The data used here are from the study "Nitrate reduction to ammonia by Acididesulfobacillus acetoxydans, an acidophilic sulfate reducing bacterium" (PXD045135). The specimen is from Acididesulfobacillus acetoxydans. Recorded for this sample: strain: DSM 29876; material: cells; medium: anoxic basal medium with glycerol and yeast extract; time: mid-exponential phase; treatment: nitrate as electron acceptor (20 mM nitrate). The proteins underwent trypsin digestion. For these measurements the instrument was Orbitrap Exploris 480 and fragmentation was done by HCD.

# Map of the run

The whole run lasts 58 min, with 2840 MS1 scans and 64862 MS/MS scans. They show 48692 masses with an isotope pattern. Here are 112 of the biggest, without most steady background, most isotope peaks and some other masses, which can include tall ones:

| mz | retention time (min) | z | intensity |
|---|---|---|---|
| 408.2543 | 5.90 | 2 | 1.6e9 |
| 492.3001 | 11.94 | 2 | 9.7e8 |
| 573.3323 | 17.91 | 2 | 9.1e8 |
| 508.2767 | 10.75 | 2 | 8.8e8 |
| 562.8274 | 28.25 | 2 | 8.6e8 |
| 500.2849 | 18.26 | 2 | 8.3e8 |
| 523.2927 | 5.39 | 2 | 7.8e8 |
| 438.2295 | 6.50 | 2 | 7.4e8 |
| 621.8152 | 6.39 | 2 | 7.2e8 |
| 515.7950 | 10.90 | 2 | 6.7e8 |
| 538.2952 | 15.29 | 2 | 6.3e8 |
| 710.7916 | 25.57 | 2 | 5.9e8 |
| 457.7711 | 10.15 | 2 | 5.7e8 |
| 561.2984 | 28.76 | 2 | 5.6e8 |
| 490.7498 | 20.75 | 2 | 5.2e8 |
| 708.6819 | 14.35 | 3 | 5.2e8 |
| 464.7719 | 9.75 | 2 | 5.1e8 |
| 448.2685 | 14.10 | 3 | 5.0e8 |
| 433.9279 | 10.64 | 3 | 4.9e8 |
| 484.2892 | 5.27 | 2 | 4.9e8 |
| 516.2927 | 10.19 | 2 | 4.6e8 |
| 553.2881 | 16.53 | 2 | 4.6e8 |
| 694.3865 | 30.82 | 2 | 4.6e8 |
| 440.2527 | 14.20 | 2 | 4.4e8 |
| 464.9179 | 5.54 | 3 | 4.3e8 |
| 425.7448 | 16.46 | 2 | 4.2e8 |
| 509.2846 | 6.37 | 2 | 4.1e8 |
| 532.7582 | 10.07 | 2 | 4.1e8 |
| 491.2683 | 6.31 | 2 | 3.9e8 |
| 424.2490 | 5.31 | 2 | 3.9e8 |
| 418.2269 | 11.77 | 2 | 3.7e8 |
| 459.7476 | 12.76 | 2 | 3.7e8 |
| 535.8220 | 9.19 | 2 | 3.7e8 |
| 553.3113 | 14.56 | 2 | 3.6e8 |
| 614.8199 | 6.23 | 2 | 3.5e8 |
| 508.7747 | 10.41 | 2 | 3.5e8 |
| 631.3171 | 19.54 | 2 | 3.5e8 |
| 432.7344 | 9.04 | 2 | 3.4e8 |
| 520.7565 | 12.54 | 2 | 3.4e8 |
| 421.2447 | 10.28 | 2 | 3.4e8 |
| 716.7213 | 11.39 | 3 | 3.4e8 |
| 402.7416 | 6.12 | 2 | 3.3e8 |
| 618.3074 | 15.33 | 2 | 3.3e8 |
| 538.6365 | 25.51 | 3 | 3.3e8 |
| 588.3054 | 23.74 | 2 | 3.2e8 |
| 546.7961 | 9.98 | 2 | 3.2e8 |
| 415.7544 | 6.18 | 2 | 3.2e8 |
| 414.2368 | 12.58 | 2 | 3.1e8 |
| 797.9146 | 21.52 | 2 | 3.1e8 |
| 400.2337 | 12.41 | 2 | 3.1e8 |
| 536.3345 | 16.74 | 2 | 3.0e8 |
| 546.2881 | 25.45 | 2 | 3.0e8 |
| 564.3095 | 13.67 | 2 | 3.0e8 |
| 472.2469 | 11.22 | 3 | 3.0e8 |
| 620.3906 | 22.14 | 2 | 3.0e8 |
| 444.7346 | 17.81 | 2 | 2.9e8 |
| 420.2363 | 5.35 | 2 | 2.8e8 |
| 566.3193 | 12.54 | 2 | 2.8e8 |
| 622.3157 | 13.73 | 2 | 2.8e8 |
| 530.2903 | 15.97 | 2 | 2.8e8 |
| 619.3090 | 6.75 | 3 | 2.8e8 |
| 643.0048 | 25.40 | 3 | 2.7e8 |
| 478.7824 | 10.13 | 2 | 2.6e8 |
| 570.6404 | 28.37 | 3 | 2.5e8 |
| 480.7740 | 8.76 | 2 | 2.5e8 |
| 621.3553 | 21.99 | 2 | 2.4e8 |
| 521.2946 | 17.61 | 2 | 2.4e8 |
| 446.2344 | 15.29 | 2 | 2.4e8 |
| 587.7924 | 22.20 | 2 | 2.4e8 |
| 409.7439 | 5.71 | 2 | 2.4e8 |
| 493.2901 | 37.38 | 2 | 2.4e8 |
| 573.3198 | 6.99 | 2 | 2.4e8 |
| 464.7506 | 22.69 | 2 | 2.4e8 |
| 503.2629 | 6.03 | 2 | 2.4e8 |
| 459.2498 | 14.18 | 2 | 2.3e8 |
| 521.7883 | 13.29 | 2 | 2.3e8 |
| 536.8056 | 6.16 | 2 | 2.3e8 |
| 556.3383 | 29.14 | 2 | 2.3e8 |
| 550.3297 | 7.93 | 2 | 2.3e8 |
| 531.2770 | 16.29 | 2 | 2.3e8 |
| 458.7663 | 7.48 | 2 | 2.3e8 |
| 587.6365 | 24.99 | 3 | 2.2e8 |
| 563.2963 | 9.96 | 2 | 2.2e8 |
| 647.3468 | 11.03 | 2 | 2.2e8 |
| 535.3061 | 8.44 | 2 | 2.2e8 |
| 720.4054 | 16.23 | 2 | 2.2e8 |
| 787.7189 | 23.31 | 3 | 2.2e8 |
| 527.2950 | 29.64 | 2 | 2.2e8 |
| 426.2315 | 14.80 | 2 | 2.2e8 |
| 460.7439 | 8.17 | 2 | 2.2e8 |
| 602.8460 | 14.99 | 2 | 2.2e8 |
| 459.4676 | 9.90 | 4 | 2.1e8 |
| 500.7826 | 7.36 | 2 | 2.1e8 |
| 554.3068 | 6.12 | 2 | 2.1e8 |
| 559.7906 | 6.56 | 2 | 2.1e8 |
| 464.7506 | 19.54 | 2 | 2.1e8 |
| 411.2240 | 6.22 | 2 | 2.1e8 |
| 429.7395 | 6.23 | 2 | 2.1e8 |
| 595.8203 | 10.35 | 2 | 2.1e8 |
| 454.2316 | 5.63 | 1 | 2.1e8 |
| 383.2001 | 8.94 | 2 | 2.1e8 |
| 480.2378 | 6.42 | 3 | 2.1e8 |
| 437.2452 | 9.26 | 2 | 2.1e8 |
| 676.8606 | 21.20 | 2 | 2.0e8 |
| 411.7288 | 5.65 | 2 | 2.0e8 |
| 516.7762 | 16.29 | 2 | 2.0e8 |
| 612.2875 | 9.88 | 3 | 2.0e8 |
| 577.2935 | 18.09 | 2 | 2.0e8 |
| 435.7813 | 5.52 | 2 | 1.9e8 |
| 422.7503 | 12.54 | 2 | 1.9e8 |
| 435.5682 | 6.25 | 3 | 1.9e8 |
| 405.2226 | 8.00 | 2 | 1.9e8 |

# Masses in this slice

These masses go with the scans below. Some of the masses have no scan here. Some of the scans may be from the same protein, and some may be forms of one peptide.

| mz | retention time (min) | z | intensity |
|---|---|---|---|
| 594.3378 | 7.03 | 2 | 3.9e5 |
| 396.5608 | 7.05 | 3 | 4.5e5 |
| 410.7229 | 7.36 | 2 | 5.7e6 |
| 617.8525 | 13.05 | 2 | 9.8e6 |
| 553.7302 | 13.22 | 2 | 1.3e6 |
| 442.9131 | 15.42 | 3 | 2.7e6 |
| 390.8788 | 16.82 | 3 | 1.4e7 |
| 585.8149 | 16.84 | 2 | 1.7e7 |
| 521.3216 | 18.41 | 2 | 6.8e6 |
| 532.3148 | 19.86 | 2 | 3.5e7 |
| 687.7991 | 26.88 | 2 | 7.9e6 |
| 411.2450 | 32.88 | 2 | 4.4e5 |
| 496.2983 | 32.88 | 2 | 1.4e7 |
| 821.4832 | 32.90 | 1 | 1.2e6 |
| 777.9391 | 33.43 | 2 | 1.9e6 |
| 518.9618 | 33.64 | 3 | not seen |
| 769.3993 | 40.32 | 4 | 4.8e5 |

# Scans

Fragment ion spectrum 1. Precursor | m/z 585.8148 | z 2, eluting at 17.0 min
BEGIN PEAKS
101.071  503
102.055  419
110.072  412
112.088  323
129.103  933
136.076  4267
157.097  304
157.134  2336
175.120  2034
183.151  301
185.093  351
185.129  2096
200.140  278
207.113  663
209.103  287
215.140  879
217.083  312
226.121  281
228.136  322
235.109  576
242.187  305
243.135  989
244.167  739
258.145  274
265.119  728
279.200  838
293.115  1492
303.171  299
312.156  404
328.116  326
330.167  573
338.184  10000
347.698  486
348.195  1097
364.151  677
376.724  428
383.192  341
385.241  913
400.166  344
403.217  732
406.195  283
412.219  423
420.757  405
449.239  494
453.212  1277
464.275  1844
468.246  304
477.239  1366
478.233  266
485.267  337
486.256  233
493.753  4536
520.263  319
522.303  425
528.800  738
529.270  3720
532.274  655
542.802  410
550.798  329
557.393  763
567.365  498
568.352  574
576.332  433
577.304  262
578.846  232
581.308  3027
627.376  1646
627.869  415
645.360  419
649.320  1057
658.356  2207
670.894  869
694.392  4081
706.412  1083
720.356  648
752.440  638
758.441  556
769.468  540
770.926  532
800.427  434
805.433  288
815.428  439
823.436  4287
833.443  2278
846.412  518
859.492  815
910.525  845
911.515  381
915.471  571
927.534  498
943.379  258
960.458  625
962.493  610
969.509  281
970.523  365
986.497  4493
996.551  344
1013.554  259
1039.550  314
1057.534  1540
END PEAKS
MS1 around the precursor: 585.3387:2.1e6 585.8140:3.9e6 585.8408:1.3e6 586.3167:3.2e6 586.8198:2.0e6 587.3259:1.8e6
Possible identities:
#1 LAYEIKDYR: near certain, 99%
Peak identities: y1 +R at 175.120; y2 +Y at 338.184; y3 +D at 453.212; y4 +K at 581.308; y5 +I at 694.392; y5++ at 347.698; y6 +E at 823.436; y6++ at 412.219; y7 +Y at 986.497; y7++ at 493.753; y8 +A at 1057.534; y8++ at 529.270; b2 +LA at 185.129; b3 +Y at 348.195; b4 +E at 477.239; b7 +IKD at 833.443; y6-H2O at 805.433; y6-H2O++ at 403.217; y8-H2O++ at 520.263; b7-H2O at 815.428; a2 at 157.134; a4 at 449.239; parent-NH3++ at 577.304; AY-CO internal at 207.113; EI-CO internal at 215.140; AY internal at 235.109; IK internal at 242.187; EI internal at 243.135; YE-CO internal at 265.119; YE internal at 293.115; AYE internal at 364.151; EIKD internal at 486.256; imm(E) at 102.055; imm(R-NH3) at 112.088; imm(Y) at 136.076
Probably co-isolated: SPQTLLGQAEK (2+), giving b2 at 185.093; y5 at 532.274; y6 at 645.360; y7 at 758.441; y8 at 859.492

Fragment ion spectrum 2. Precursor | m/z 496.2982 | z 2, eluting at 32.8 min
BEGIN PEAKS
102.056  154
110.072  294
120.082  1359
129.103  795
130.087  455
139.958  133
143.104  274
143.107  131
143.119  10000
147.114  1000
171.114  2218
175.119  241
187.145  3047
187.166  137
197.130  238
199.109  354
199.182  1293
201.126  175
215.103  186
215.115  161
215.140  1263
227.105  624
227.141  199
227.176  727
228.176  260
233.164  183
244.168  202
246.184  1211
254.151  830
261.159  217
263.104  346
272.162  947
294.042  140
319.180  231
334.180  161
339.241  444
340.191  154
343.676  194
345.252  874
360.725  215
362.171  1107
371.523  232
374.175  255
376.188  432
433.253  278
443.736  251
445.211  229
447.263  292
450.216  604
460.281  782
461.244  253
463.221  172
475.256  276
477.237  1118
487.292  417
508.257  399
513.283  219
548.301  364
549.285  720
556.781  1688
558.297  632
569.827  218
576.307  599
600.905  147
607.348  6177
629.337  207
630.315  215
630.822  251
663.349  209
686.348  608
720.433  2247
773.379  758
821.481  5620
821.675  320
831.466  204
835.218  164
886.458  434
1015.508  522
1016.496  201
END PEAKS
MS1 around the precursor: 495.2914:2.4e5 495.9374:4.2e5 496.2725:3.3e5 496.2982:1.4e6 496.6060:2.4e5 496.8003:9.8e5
Possible identities:
#1 GITIFDVVK: near certain, 99%
Peak identities: y1 +K at 147.114; y2 +V at 246.184; y3 +V at 345.252; y4 +D at 460.281; y5 +F at 607.348; y6 +I at 720.433; y6++ at 360.725; y7 +T at 821.481; b2 +GI at 171.114; b3 +T at 272.162; y1-H2O at 129.103; y1-NH3 at 130.087; b3-H2O at 254.151; b6-H2O at 629.337; a2 at 143.119; a3 at 244.168; parent-H2O++ at 487.292; IT-CO internal at 187.145; IT-H2O internal at 197.130; DV internal at 215.103; IT internal at 215.140; IF-CO internal at 233.164; IF internal at 261.159; FD internal at 263.104; FDV internal at 362.171; IFD internal at 376.188; FDVV internal at 461.244; IFDV internal at 475.256; TIFD internal at 477.237; imm(F) at 120.082
Probably co-isolated: LLFPELSHVMGSR (3+), giving y1 at 175.119; b2 at 227.176; y4 at 450.216; y5 at 549.285; y6 at 686.348; y7 at 773.379; y8 at 886.458; y9 at 1015.508

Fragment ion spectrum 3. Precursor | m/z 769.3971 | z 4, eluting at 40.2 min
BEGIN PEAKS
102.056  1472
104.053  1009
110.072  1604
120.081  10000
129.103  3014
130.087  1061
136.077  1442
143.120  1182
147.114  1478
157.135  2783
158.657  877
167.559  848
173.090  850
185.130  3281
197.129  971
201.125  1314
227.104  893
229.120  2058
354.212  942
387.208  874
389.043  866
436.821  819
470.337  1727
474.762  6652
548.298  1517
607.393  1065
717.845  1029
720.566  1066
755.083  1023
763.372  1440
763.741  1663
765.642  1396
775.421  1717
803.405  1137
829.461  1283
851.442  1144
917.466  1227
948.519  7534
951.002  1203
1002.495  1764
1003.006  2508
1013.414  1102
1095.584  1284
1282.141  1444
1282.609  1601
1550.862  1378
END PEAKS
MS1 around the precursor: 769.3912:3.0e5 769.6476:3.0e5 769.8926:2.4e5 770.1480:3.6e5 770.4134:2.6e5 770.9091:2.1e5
Possible identities:
#1 LAGTGIEIENMMHQPPLFFPEDHPLIK: very likely, 90%
Peak identities: y1 +K at 147.114; y4 +PLI at 470.337; y5 +H at 607.393; y8 +PED at 948.519; y8++ at 474.762; y9 +F at 1095.584; y9++ at 548.298; y13++ at 775.421; b2 +LA at 185.130; b14++ at 763.372; y1-H2O at 129.103; y1-NH3 at 130.087; a2 at 157.135; PE internal at 227.104; imm(E) at 102.056; imm(M) at 104.053; imm(H) at 110.072; imm(F) at 120.081

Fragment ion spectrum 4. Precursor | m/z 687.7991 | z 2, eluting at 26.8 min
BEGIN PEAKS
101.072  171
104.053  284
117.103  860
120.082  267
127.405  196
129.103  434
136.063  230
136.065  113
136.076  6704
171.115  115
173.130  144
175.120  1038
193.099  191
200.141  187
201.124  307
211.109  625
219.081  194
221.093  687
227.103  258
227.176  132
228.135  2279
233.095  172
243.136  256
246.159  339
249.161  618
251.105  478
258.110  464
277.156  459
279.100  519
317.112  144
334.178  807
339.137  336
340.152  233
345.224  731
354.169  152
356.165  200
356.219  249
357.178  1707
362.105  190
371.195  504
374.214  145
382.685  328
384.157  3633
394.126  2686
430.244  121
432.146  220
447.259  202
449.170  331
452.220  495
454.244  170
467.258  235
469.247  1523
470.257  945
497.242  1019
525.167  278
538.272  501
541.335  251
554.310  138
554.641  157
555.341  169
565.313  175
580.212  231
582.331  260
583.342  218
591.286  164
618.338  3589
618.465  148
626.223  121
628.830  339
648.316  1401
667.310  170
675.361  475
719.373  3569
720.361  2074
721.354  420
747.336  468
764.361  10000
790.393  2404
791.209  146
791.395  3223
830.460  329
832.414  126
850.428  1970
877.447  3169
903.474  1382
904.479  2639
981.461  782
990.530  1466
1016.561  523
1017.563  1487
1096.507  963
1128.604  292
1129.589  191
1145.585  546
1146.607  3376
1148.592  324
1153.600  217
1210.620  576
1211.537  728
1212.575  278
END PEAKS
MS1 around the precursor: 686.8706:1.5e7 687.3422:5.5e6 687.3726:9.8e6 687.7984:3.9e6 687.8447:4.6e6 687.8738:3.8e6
Possible identities:
#1 YDDMMTPFQAR: near certain, 99%
Peak identities: y1 +R at 175.120; y2 +A at 246.159; y3 +Q at 374.214; y5 +PF at 618.338; y6 +T at 719.373; y7 +M at 850.428; y8 +M at 981.461; y9 +D at 1096.507; y10 +D at 1211.537; b2 +YD at 279.100; b3 +D at 394.126; b4 +M at 525.167; y7-H2O at 832.414; a2 at 251.105; DDM internal at 362.105; imm(Q) at 101.072; imm(M) at 104.053; imm(F) at 120.082; imm(Y) at 136.076
Probably co-isolated: YGYIIPEYAER (2+), giving b2 at 221.093; b3 at 384.157; b4 at 497.242; y5 at 667.310; y6 at 764.361; y7 at 877.447; y8 at 990.530; y9 at 1153.600; y10 at 1210.620

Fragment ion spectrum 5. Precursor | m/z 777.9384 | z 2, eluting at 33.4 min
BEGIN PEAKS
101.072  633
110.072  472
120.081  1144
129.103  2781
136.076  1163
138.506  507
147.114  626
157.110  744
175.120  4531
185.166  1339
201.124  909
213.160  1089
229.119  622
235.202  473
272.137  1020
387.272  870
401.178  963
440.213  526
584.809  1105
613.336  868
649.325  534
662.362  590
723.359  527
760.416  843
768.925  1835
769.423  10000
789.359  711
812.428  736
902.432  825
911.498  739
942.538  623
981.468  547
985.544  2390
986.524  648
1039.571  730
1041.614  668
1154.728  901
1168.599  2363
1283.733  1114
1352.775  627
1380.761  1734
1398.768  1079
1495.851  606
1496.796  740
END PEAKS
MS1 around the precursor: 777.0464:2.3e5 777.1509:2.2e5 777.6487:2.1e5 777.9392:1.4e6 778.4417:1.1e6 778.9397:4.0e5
Possible identities:
#1 RDELVQAVQELVR: near certain, 99%
Peak identities: y1 +R at 175.120; y3 +LV at 387.272; y8 at 942.538; y9 +V at 1041.614; y11 +EL at 1283.733; y12 +D at 1398.768; b2 +RD at 272.137; b3 +E at 401.178; b5 +LV at 613.336; b7 +QA at 812.428; b8 +V at 911.498; b9 +Q at 1039.571; b10 +E at 1168.599; b10++ at 584.809; b12 +LV at 1380.761; y1-H2O at 157.110; parent-H2O++ at 768.925; parent-NH3++ at 769.423; LV-CO internal at 185.166; LV internal at 213.160; imm(Q) at 101.072

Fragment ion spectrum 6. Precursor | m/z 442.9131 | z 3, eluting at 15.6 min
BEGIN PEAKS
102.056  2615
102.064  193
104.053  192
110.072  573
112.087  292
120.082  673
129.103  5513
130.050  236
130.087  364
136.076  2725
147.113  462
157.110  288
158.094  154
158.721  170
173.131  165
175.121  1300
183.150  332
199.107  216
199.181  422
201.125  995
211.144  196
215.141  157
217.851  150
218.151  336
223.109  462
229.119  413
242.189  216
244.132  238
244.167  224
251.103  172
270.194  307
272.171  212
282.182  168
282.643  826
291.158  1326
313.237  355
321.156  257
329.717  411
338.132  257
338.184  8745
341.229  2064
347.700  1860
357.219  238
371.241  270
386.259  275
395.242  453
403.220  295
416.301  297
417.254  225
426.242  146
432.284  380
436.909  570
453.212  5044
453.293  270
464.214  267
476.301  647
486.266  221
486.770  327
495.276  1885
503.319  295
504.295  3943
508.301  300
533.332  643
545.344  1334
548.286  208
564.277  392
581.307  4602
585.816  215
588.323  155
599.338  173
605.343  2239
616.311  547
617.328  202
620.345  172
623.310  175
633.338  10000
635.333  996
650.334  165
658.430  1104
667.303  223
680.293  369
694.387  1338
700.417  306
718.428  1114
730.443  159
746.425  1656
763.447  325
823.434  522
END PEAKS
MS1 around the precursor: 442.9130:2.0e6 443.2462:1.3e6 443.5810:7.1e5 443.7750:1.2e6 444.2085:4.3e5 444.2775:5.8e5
Against scan 1, the neutral mass is about 156.10 Da heavier. Recurring here: that scan's y1, y2, y3, y4, y5, y5++ and y6. Moved by the same mass: that scan's b2 to 341.229 (b3 here), b3 to 504.295 (b4 here), b4 to 633.338 (b5 here).
Possible identities:
#1 RLAYEIKDYR: near certain, 99%
Peak identities: y1 +R at 175.121; y2 +Y at 338.184; y3 +D at 453.212; y4 +K at 581.307; y4++ at 291.158; y5 +I at 694.387; y5++ at 347.700; y6 +E at 823.434; y9++ +LAY at 585.816; b2 +RL at 270.194; b3 +A at 341.229; b4 +Y at 504.295; b5 +E at 633.338; b6 +I at 746.425; b8++ +KD at 495.276; y1-H2O at 157.110; y1-NH3 at 158.094; y2-NH3 at 321.156; y4-NH3 at 564.277; y4-NH3++ at 282.643; y6-H2O++ at 403.220; b5-NH3 at 616.311; b8-H2O++ at 486.266; a3 at 313.237; a4 at 476.301; a5 at 605.343; a6 at 718.428; parent-H2O+++ at 436.909; IK internal at 242.189; KD internal at 244.132; imm(E) at 102.056; imm(R-NH3) at 112.087; imm(Y) at 136.076
Probably co-isolated: KGDYESITTIAK (3+), giving y1 at 147.113; y2 at 218.151; y4 at 432.284; b4 at 464.214; y5 at 533.332; b6 at 680.293

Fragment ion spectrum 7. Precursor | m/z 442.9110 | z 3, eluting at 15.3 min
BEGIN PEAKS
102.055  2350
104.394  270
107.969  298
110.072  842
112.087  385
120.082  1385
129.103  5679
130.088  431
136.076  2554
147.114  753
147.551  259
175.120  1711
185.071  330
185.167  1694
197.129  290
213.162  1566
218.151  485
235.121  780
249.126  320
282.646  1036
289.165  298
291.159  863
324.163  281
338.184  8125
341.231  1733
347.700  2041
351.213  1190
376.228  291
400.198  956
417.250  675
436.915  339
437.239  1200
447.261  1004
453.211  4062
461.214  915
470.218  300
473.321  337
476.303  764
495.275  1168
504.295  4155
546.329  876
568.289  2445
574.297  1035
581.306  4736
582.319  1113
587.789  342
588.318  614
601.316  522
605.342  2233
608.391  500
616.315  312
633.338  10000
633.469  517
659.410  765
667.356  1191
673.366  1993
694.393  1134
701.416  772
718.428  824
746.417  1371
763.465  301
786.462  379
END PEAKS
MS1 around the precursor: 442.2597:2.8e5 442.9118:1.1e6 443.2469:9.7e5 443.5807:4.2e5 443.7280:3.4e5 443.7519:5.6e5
Same precursor as scan 6 and at about the same time. The peaks in common include scan 6's b8++, y1, y2, y3, y4, y4++, y5 and y5++.
Possible identities:
#1 RLAYEIKDYR: near certain, 99%
Peak identities: y1 +R at 175.120; y2 +Y at 338.184; y3 +D at 453.211; y4 +K at 581.306; y4++ at 291.159; y5 +I at 694.393; y5++ at 347.700; b3 +RLA at 341.231; b4 +Y at 504.295; b5 +E at 633.338; b6 +I at 746.417; b8++ +KD at 495.275; y4-NH3++ at 282.646; b5-NH3 at 616.315; b9-NH3++ at 568.289; a4 at 476.303; a5 at 605.342; a6 at 718.428; parent-NH3+++ at 437.239; imm(E) at 102.055; imm(R-NH3) at 112.087; imm(Y) at 136.076
Probably co-isolated: RAGDPAVLVASAAK (3+), giving y1 at 147.114; y2 at 218.151; b4 at 400.198; y5 at 447.261; y6 at 546.329; y7 at 659.410; b7 at 667.356

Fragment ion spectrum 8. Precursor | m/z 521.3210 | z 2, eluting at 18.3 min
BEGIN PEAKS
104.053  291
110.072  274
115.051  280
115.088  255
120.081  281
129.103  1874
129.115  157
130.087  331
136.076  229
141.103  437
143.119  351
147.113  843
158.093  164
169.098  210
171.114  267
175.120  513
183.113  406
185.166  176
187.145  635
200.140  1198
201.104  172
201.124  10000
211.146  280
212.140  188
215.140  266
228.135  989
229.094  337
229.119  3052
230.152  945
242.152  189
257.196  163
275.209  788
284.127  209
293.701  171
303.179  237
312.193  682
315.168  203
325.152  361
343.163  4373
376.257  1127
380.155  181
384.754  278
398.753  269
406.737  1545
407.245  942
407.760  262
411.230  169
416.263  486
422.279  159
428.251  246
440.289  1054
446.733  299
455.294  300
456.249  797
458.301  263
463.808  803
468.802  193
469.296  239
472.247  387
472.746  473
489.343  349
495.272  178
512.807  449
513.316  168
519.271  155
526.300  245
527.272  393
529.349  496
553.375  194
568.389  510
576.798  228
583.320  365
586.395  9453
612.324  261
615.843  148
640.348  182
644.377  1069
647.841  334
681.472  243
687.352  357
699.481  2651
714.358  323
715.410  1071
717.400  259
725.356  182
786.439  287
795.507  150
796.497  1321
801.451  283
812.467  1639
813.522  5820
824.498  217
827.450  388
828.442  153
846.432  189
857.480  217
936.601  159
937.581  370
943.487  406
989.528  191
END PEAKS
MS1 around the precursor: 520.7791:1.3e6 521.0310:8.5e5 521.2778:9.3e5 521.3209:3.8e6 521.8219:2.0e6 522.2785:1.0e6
Possible identities:
#1 DLNLPLTKK: near certain, 99%
Peak identities: y1 +K at 147.113; y2 +K at 275.209; y3 +T at 376.257; y4 +L at 489.343; y5 +P at 586.395; y5++ at 293.701; y6 +L at 699.481; y7 +N at 813.522; y8++ +L at 463.808; b2 +DL at 229.119; b3 +N at 343.163; b4 +L at 456.249; y1-H2O at 129.103; y1-NH3 at 130.087; y2-H2O at 257.196; y5-H2O at 568.389; y6-H2O at 681.472; y7-H2O at 795.507; y7-NH3 at 796.497; y7-NH3++ at 398.753; y8-NH3++ at 455.294; b3-H2O at 325.152; a2 at 201.124; a3 at 315.168; a4 at 428.251; parent-NH3++ at 512.807; LT-CO internal at 187.145; LN-CO internal at 200.140; LP internal at 211.146; TK-H2O internal at 212.140; LT internal at 215.140; LN internal at 228.135; TK internal at 230.152; PLT internal at 312.193; PLTK internal at 440.289

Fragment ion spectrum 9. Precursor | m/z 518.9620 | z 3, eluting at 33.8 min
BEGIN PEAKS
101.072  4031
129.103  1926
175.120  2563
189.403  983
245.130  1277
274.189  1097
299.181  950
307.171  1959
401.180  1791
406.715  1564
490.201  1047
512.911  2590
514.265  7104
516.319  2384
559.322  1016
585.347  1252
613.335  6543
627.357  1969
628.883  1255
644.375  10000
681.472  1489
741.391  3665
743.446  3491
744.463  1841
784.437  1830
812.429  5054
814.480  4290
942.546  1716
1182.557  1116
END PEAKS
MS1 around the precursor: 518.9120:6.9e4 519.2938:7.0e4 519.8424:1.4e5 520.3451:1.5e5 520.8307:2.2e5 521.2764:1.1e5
Same neutral mass as scan 5, in a different charge state and at about the same time. Recurring here: scan 5's b3, b5, b7, y1 and y8.
Possible identities:
#1 RDELVQAVQELVR: near certain, 99%
Peak identities: y1 +R at 175.120; y2 +V at 274.189; y4 +EL at 516.319; y5 +Q at 644.375; y6 +V at 743.446; y7 +A at 814.480; y8 +Q at 942.546; b3 +RDE at 401.180; b4 +L at 514.265; b5 +V at 613.335; b5++ at 307.171; b6 +Q at 741.391; b7 +A at 812.429; b7++ at 406.715; y5-NH3 at 627.357; a7 at 784.437; imm(Q) at 101.072

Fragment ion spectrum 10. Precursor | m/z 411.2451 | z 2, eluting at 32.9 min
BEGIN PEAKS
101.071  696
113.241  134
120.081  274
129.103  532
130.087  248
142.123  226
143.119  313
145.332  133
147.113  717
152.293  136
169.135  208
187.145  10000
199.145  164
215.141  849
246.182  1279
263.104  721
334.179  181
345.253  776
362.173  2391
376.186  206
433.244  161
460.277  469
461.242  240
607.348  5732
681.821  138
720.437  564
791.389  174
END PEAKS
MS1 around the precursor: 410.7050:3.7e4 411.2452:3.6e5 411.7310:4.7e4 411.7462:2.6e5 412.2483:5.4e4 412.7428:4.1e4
Relative to scan 2, this peptide measures about 170.11 Da lighter. The two peak together, so the shorter may have broken off the longer in the ion source. The peaks in common include scan 2's y1, y2, y3, y4, y5 and y6.
Possible identities:
#1 TIFDVVK: near certain, 99%
Peak identities: y1 +K at 147.113; y2 +V at 246.182; y3 +V at 345.253; y4 +D at 460.277; y5 +F at 607.348; y6 +I at 720.437; b2 +TI at 215.141; y1-H2O at 129.103; y1-NH3 at 130.087; a2 at 187.145; VV internal at 199.145; FD internal at 263.104; FDV internal at 362.173; IFD internal at 376.186; FDVV internal at 461.242; imm(F) at 120.081

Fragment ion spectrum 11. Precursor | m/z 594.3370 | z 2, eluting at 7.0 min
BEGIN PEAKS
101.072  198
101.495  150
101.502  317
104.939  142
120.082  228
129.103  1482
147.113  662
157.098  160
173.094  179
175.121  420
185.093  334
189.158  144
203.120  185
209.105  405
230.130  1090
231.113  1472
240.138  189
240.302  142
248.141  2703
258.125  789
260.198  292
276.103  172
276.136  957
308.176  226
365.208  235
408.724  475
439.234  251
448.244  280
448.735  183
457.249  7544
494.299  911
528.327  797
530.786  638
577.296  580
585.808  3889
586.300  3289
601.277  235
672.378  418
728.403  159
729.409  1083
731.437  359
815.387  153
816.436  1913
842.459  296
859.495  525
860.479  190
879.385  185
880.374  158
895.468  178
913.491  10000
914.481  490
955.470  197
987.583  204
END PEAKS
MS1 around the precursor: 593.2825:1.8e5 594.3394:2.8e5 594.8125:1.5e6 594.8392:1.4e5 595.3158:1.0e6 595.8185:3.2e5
Possible identities:
#1 AEKQGDTVVIK: near certain, 98%
Peak identities: y1 +K at 147.113; y2 +I at 260.198; y7 at 731.437; y8 +Q at 859.495; y9 +K at 987.583; y9++ at 494.299; b4 at 457.249; y1-H2O at 129.103; y8-NH3 at 842.459; b4-H2O at 439.234; a2 at 173.094; imm(Q) at 101.072
Probably co-isolated: QFPSGGSPQKR (2+), giving y1 at 175.121; b2 at 276.136; y4 at 528.327; y7 at 729.409; y8 at 816.436; y9 at 913.491

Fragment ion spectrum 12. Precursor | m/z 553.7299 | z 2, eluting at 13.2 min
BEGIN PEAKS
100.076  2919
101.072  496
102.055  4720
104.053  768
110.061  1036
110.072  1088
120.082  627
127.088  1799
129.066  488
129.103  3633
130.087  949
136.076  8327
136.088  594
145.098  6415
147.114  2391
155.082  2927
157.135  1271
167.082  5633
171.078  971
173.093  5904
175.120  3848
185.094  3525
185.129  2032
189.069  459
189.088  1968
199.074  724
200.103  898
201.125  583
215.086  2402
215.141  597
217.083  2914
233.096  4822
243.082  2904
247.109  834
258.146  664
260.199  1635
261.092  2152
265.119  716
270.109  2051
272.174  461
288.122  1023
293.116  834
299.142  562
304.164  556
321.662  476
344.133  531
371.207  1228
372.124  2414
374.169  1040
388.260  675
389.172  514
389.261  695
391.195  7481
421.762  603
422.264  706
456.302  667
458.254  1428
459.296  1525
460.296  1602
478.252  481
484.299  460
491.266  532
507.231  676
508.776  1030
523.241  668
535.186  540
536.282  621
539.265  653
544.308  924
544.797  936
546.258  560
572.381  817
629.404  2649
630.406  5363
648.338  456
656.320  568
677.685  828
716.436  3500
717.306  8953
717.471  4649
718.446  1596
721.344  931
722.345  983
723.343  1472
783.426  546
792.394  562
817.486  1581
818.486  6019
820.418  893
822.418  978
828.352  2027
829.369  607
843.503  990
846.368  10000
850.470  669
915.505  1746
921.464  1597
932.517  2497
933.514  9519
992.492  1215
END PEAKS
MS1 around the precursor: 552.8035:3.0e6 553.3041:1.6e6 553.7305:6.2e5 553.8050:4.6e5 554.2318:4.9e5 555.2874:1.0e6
Possible identities:
#1 EMEYYSER: very likely, 85%
Peak identities: y1 +R at 175.120; y2 +E at 304.164; y3 +S at 391.195; y6 +EYY at 846.368; b2 +EM at 261.092; y3-NH3 at 374.169; y6-H2O at 828.352; b2-H2O at 243.082; b3-H2O at 372.124; b4-H2O at 535.186; a1 at 102.055; a2 at 233.096; imm(M) at 104.053; imm(Y) at 136.076

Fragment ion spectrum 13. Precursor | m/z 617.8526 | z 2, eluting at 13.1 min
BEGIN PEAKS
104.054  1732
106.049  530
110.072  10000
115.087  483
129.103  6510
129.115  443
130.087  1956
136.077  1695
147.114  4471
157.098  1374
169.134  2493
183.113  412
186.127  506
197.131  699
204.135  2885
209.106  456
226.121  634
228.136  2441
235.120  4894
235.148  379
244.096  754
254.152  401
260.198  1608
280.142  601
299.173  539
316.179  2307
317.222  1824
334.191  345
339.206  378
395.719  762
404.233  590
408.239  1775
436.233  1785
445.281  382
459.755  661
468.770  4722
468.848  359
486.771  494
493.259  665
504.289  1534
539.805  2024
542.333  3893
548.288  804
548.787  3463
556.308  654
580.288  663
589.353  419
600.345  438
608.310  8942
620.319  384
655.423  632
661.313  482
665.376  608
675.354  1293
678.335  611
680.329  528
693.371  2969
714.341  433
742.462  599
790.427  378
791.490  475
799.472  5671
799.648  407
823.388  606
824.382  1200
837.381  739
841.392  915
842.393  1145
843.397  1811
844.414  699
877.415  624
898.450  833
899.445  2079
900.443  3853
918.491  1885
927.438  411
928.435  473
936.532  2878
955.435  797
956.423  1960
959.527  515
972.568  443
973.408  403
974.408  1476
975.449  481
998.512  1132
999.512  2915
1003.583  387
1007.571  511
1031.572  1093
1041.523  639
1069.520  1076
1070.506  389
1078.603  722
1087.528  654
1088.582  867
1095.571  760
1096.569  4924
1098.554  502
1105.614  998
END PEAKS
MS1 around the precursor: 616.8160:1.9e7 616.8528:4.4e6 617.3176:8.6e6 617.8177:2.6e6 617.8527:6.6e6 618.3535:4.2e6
Possible identities:
#1 GVAAHGSLPQLGK: near certain, 99%
Peak identities: y1 +K at 147.114; y2 +G at 204.135; y3 +L at 317.222; y4 +Q at 445.281; y5 +P at 542.333; y6 +L at 655.423; y8 +GS at 799.472; y9 +H at 936.532; y9++ at 468.770; y10 +A at 1007.571; y10++ at 504.289; y11 +A at 1078.603; y11++ at 539.805; b2 +GV at 157.098; b3 +A at 228.136; b4 +A at 299.173; b5 +H at 436.233; b6 +G at 493.259; b7 +S at 580.288; b8 +L at 693.371; b9 +P at 790.427; b9++ at 395.719; b10 +Q at 918.491; b11 +L at 1031.572; b12 +G at 1088.582; y1-NH3 at 130.087; y2-H2O at 186.127; a2 at 129.103; a5 at 408.239; a8 at 665.376; AH internal at 209.106; PQ internal at 226.121; AAH internal at 280.142; LPQ internal at 339.206; imm(H) at 110.072

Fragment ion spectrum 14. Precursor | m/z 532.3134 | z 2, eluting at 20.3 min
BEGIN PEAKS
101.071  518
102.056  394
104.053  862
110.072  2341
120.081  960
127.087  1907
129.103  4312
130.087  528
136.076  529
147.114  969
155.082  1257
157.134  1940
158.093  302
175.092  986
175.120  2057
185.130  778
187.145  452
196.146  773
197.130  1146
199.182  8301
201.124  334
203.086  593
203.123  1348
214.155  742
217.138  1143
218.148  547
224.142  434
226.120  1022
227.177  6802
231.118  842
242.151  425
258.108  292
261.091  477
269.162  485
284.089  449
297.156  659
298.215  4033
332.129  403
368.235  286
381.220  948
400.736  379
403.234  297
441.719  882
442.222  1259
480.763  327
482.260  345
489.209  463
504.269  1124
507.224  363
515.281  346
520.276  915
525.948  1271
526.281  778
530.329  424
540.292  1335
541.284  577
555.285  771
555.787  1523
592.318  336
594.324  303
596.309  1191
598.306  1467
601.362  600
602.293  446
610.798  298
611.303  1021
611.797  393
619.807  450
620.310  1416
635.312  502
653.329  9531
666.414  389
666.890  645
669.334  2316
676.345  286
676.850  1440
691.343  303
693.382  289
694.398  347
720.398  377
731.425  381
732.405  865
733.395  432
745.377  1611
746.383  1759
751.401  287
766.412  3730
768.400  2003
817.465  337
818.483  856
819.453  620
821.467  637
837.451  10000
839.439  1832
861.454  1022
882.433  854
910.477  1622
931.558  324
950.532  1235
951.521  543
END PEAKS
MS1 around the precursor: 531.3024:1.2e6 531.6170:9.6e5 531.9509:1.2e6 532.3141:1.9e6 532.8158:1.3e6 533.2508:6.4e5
Possible identities:
#1 LLAIGGGTYAK: near certain, 99%
Peak identities: y1 +K at 147.114; y2 +A at 218.148; y3 +Y at 381.220; y4 +T at 482.260; y6 +GG at 596.309; y7 +G at 653.329; y8 +I at 766.412; y9 +A at 837.451; y10 +L at 950.532; b2 +LL at 227.177; b3 +A at 298.215; y1-H2O at 129.103; y1-NH3 at 130.087; y2-NH3 at 201.124; y7-H2O at 635.312; y9-H2O at 819.453; a2 at 199.182; LA-CO internal at 157.134; LA internal at 185.130; AIG internal at 242.151; imm(Y) at 136.076

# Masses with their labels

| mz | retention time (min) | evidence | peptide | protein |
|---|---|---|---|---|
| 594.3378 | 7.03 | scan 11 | AEKQGDTVVIK | Beta-Ala-Xaa dipeptidase (A0A8S0WPU6) |
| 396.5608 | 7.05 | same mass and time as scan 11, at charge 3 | AEKQGDTVVIK | Beta-Ala-Xaa dipeptidase (A0A8S0WPU6) |
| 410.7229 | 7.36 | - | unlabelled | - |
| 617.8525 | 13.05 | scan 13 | GVAAHGSLPQLGK | Beta-Ala-Xaa dipeptidase (A0A8S0WPU6) |
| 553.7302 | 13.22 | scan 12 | EMEYYSER | Beta-Ala-Xaa dipeptidase (A0A8S0WPU6) |
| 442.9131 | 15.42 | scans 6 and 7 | RLAYEIKDYR | rpsF |
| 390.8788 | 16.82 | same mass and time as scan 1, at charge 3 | LAYEIKDYR | rpsF |
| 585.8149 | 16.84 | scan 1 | LAYEIKDYR | rpsF |
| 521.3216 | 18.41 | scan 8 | DLNLPLTKK | Beta-Ala-Xaa dipeptidase (A0A8S0WPU6) |
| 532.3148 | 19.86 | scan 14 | LLAIGGGTYAK | Beta-Ala-Xaa dipeptidase (A0A8S0WPU6) |
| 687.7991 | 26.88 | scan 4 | YDDMMTPFQAR | Beta-Ala-Xaa dipeptidase (A0A8S0WPU6) |
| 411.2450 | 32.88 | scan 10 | TIFDVVK | Beta-Ala-Xaa dipeptidase (A0A8S0WPU6) |
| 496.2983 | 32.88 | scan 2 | GITIFDVVK | Beta-Ala-Xaa dipeptidase (A0A8S0WPU6) |
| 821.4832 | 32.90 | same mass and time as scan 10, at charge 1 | TIFDVVK | Beta-Ala-Xaa dipeptidase (A0A8S0WPU6) |
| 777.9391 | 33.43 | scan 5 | RDELVQAVQELVR | Beta-Ala-Xaa dipeptidase (A0A8S0WPU6) |
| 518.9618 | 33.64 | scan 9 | RDELVQAVQELVR | Beta-Ala-Xaa dipeptidase (A0A8S0WPU6) |
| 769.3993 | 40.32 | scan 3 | LAGTGIEIENMMHQPPLFFPEDHPLIK | Beta-Ala-Xaa dipeptidase (A0A8S0WPU6) |

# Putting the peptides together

- Scans 1, 6 and 7: 2 peptides of Small ribosomal subunit protein bS6 (rpsF, A0A8S0X354). These scans cover residues 47-56 of its 95 residues.
- Scans 2, 3, 4, 5, 8, 9, 10, 11, 12, 13 and 14: 10 peptides of Beta-Ala-Xaa dipeptidase (DEACI_2857, A0A8S0WPU6). These scans cover residues 11-23, 131-139, 154-161, 183-191, 244-254, 257-269, 349-386 and 402-412 of its 459 residues.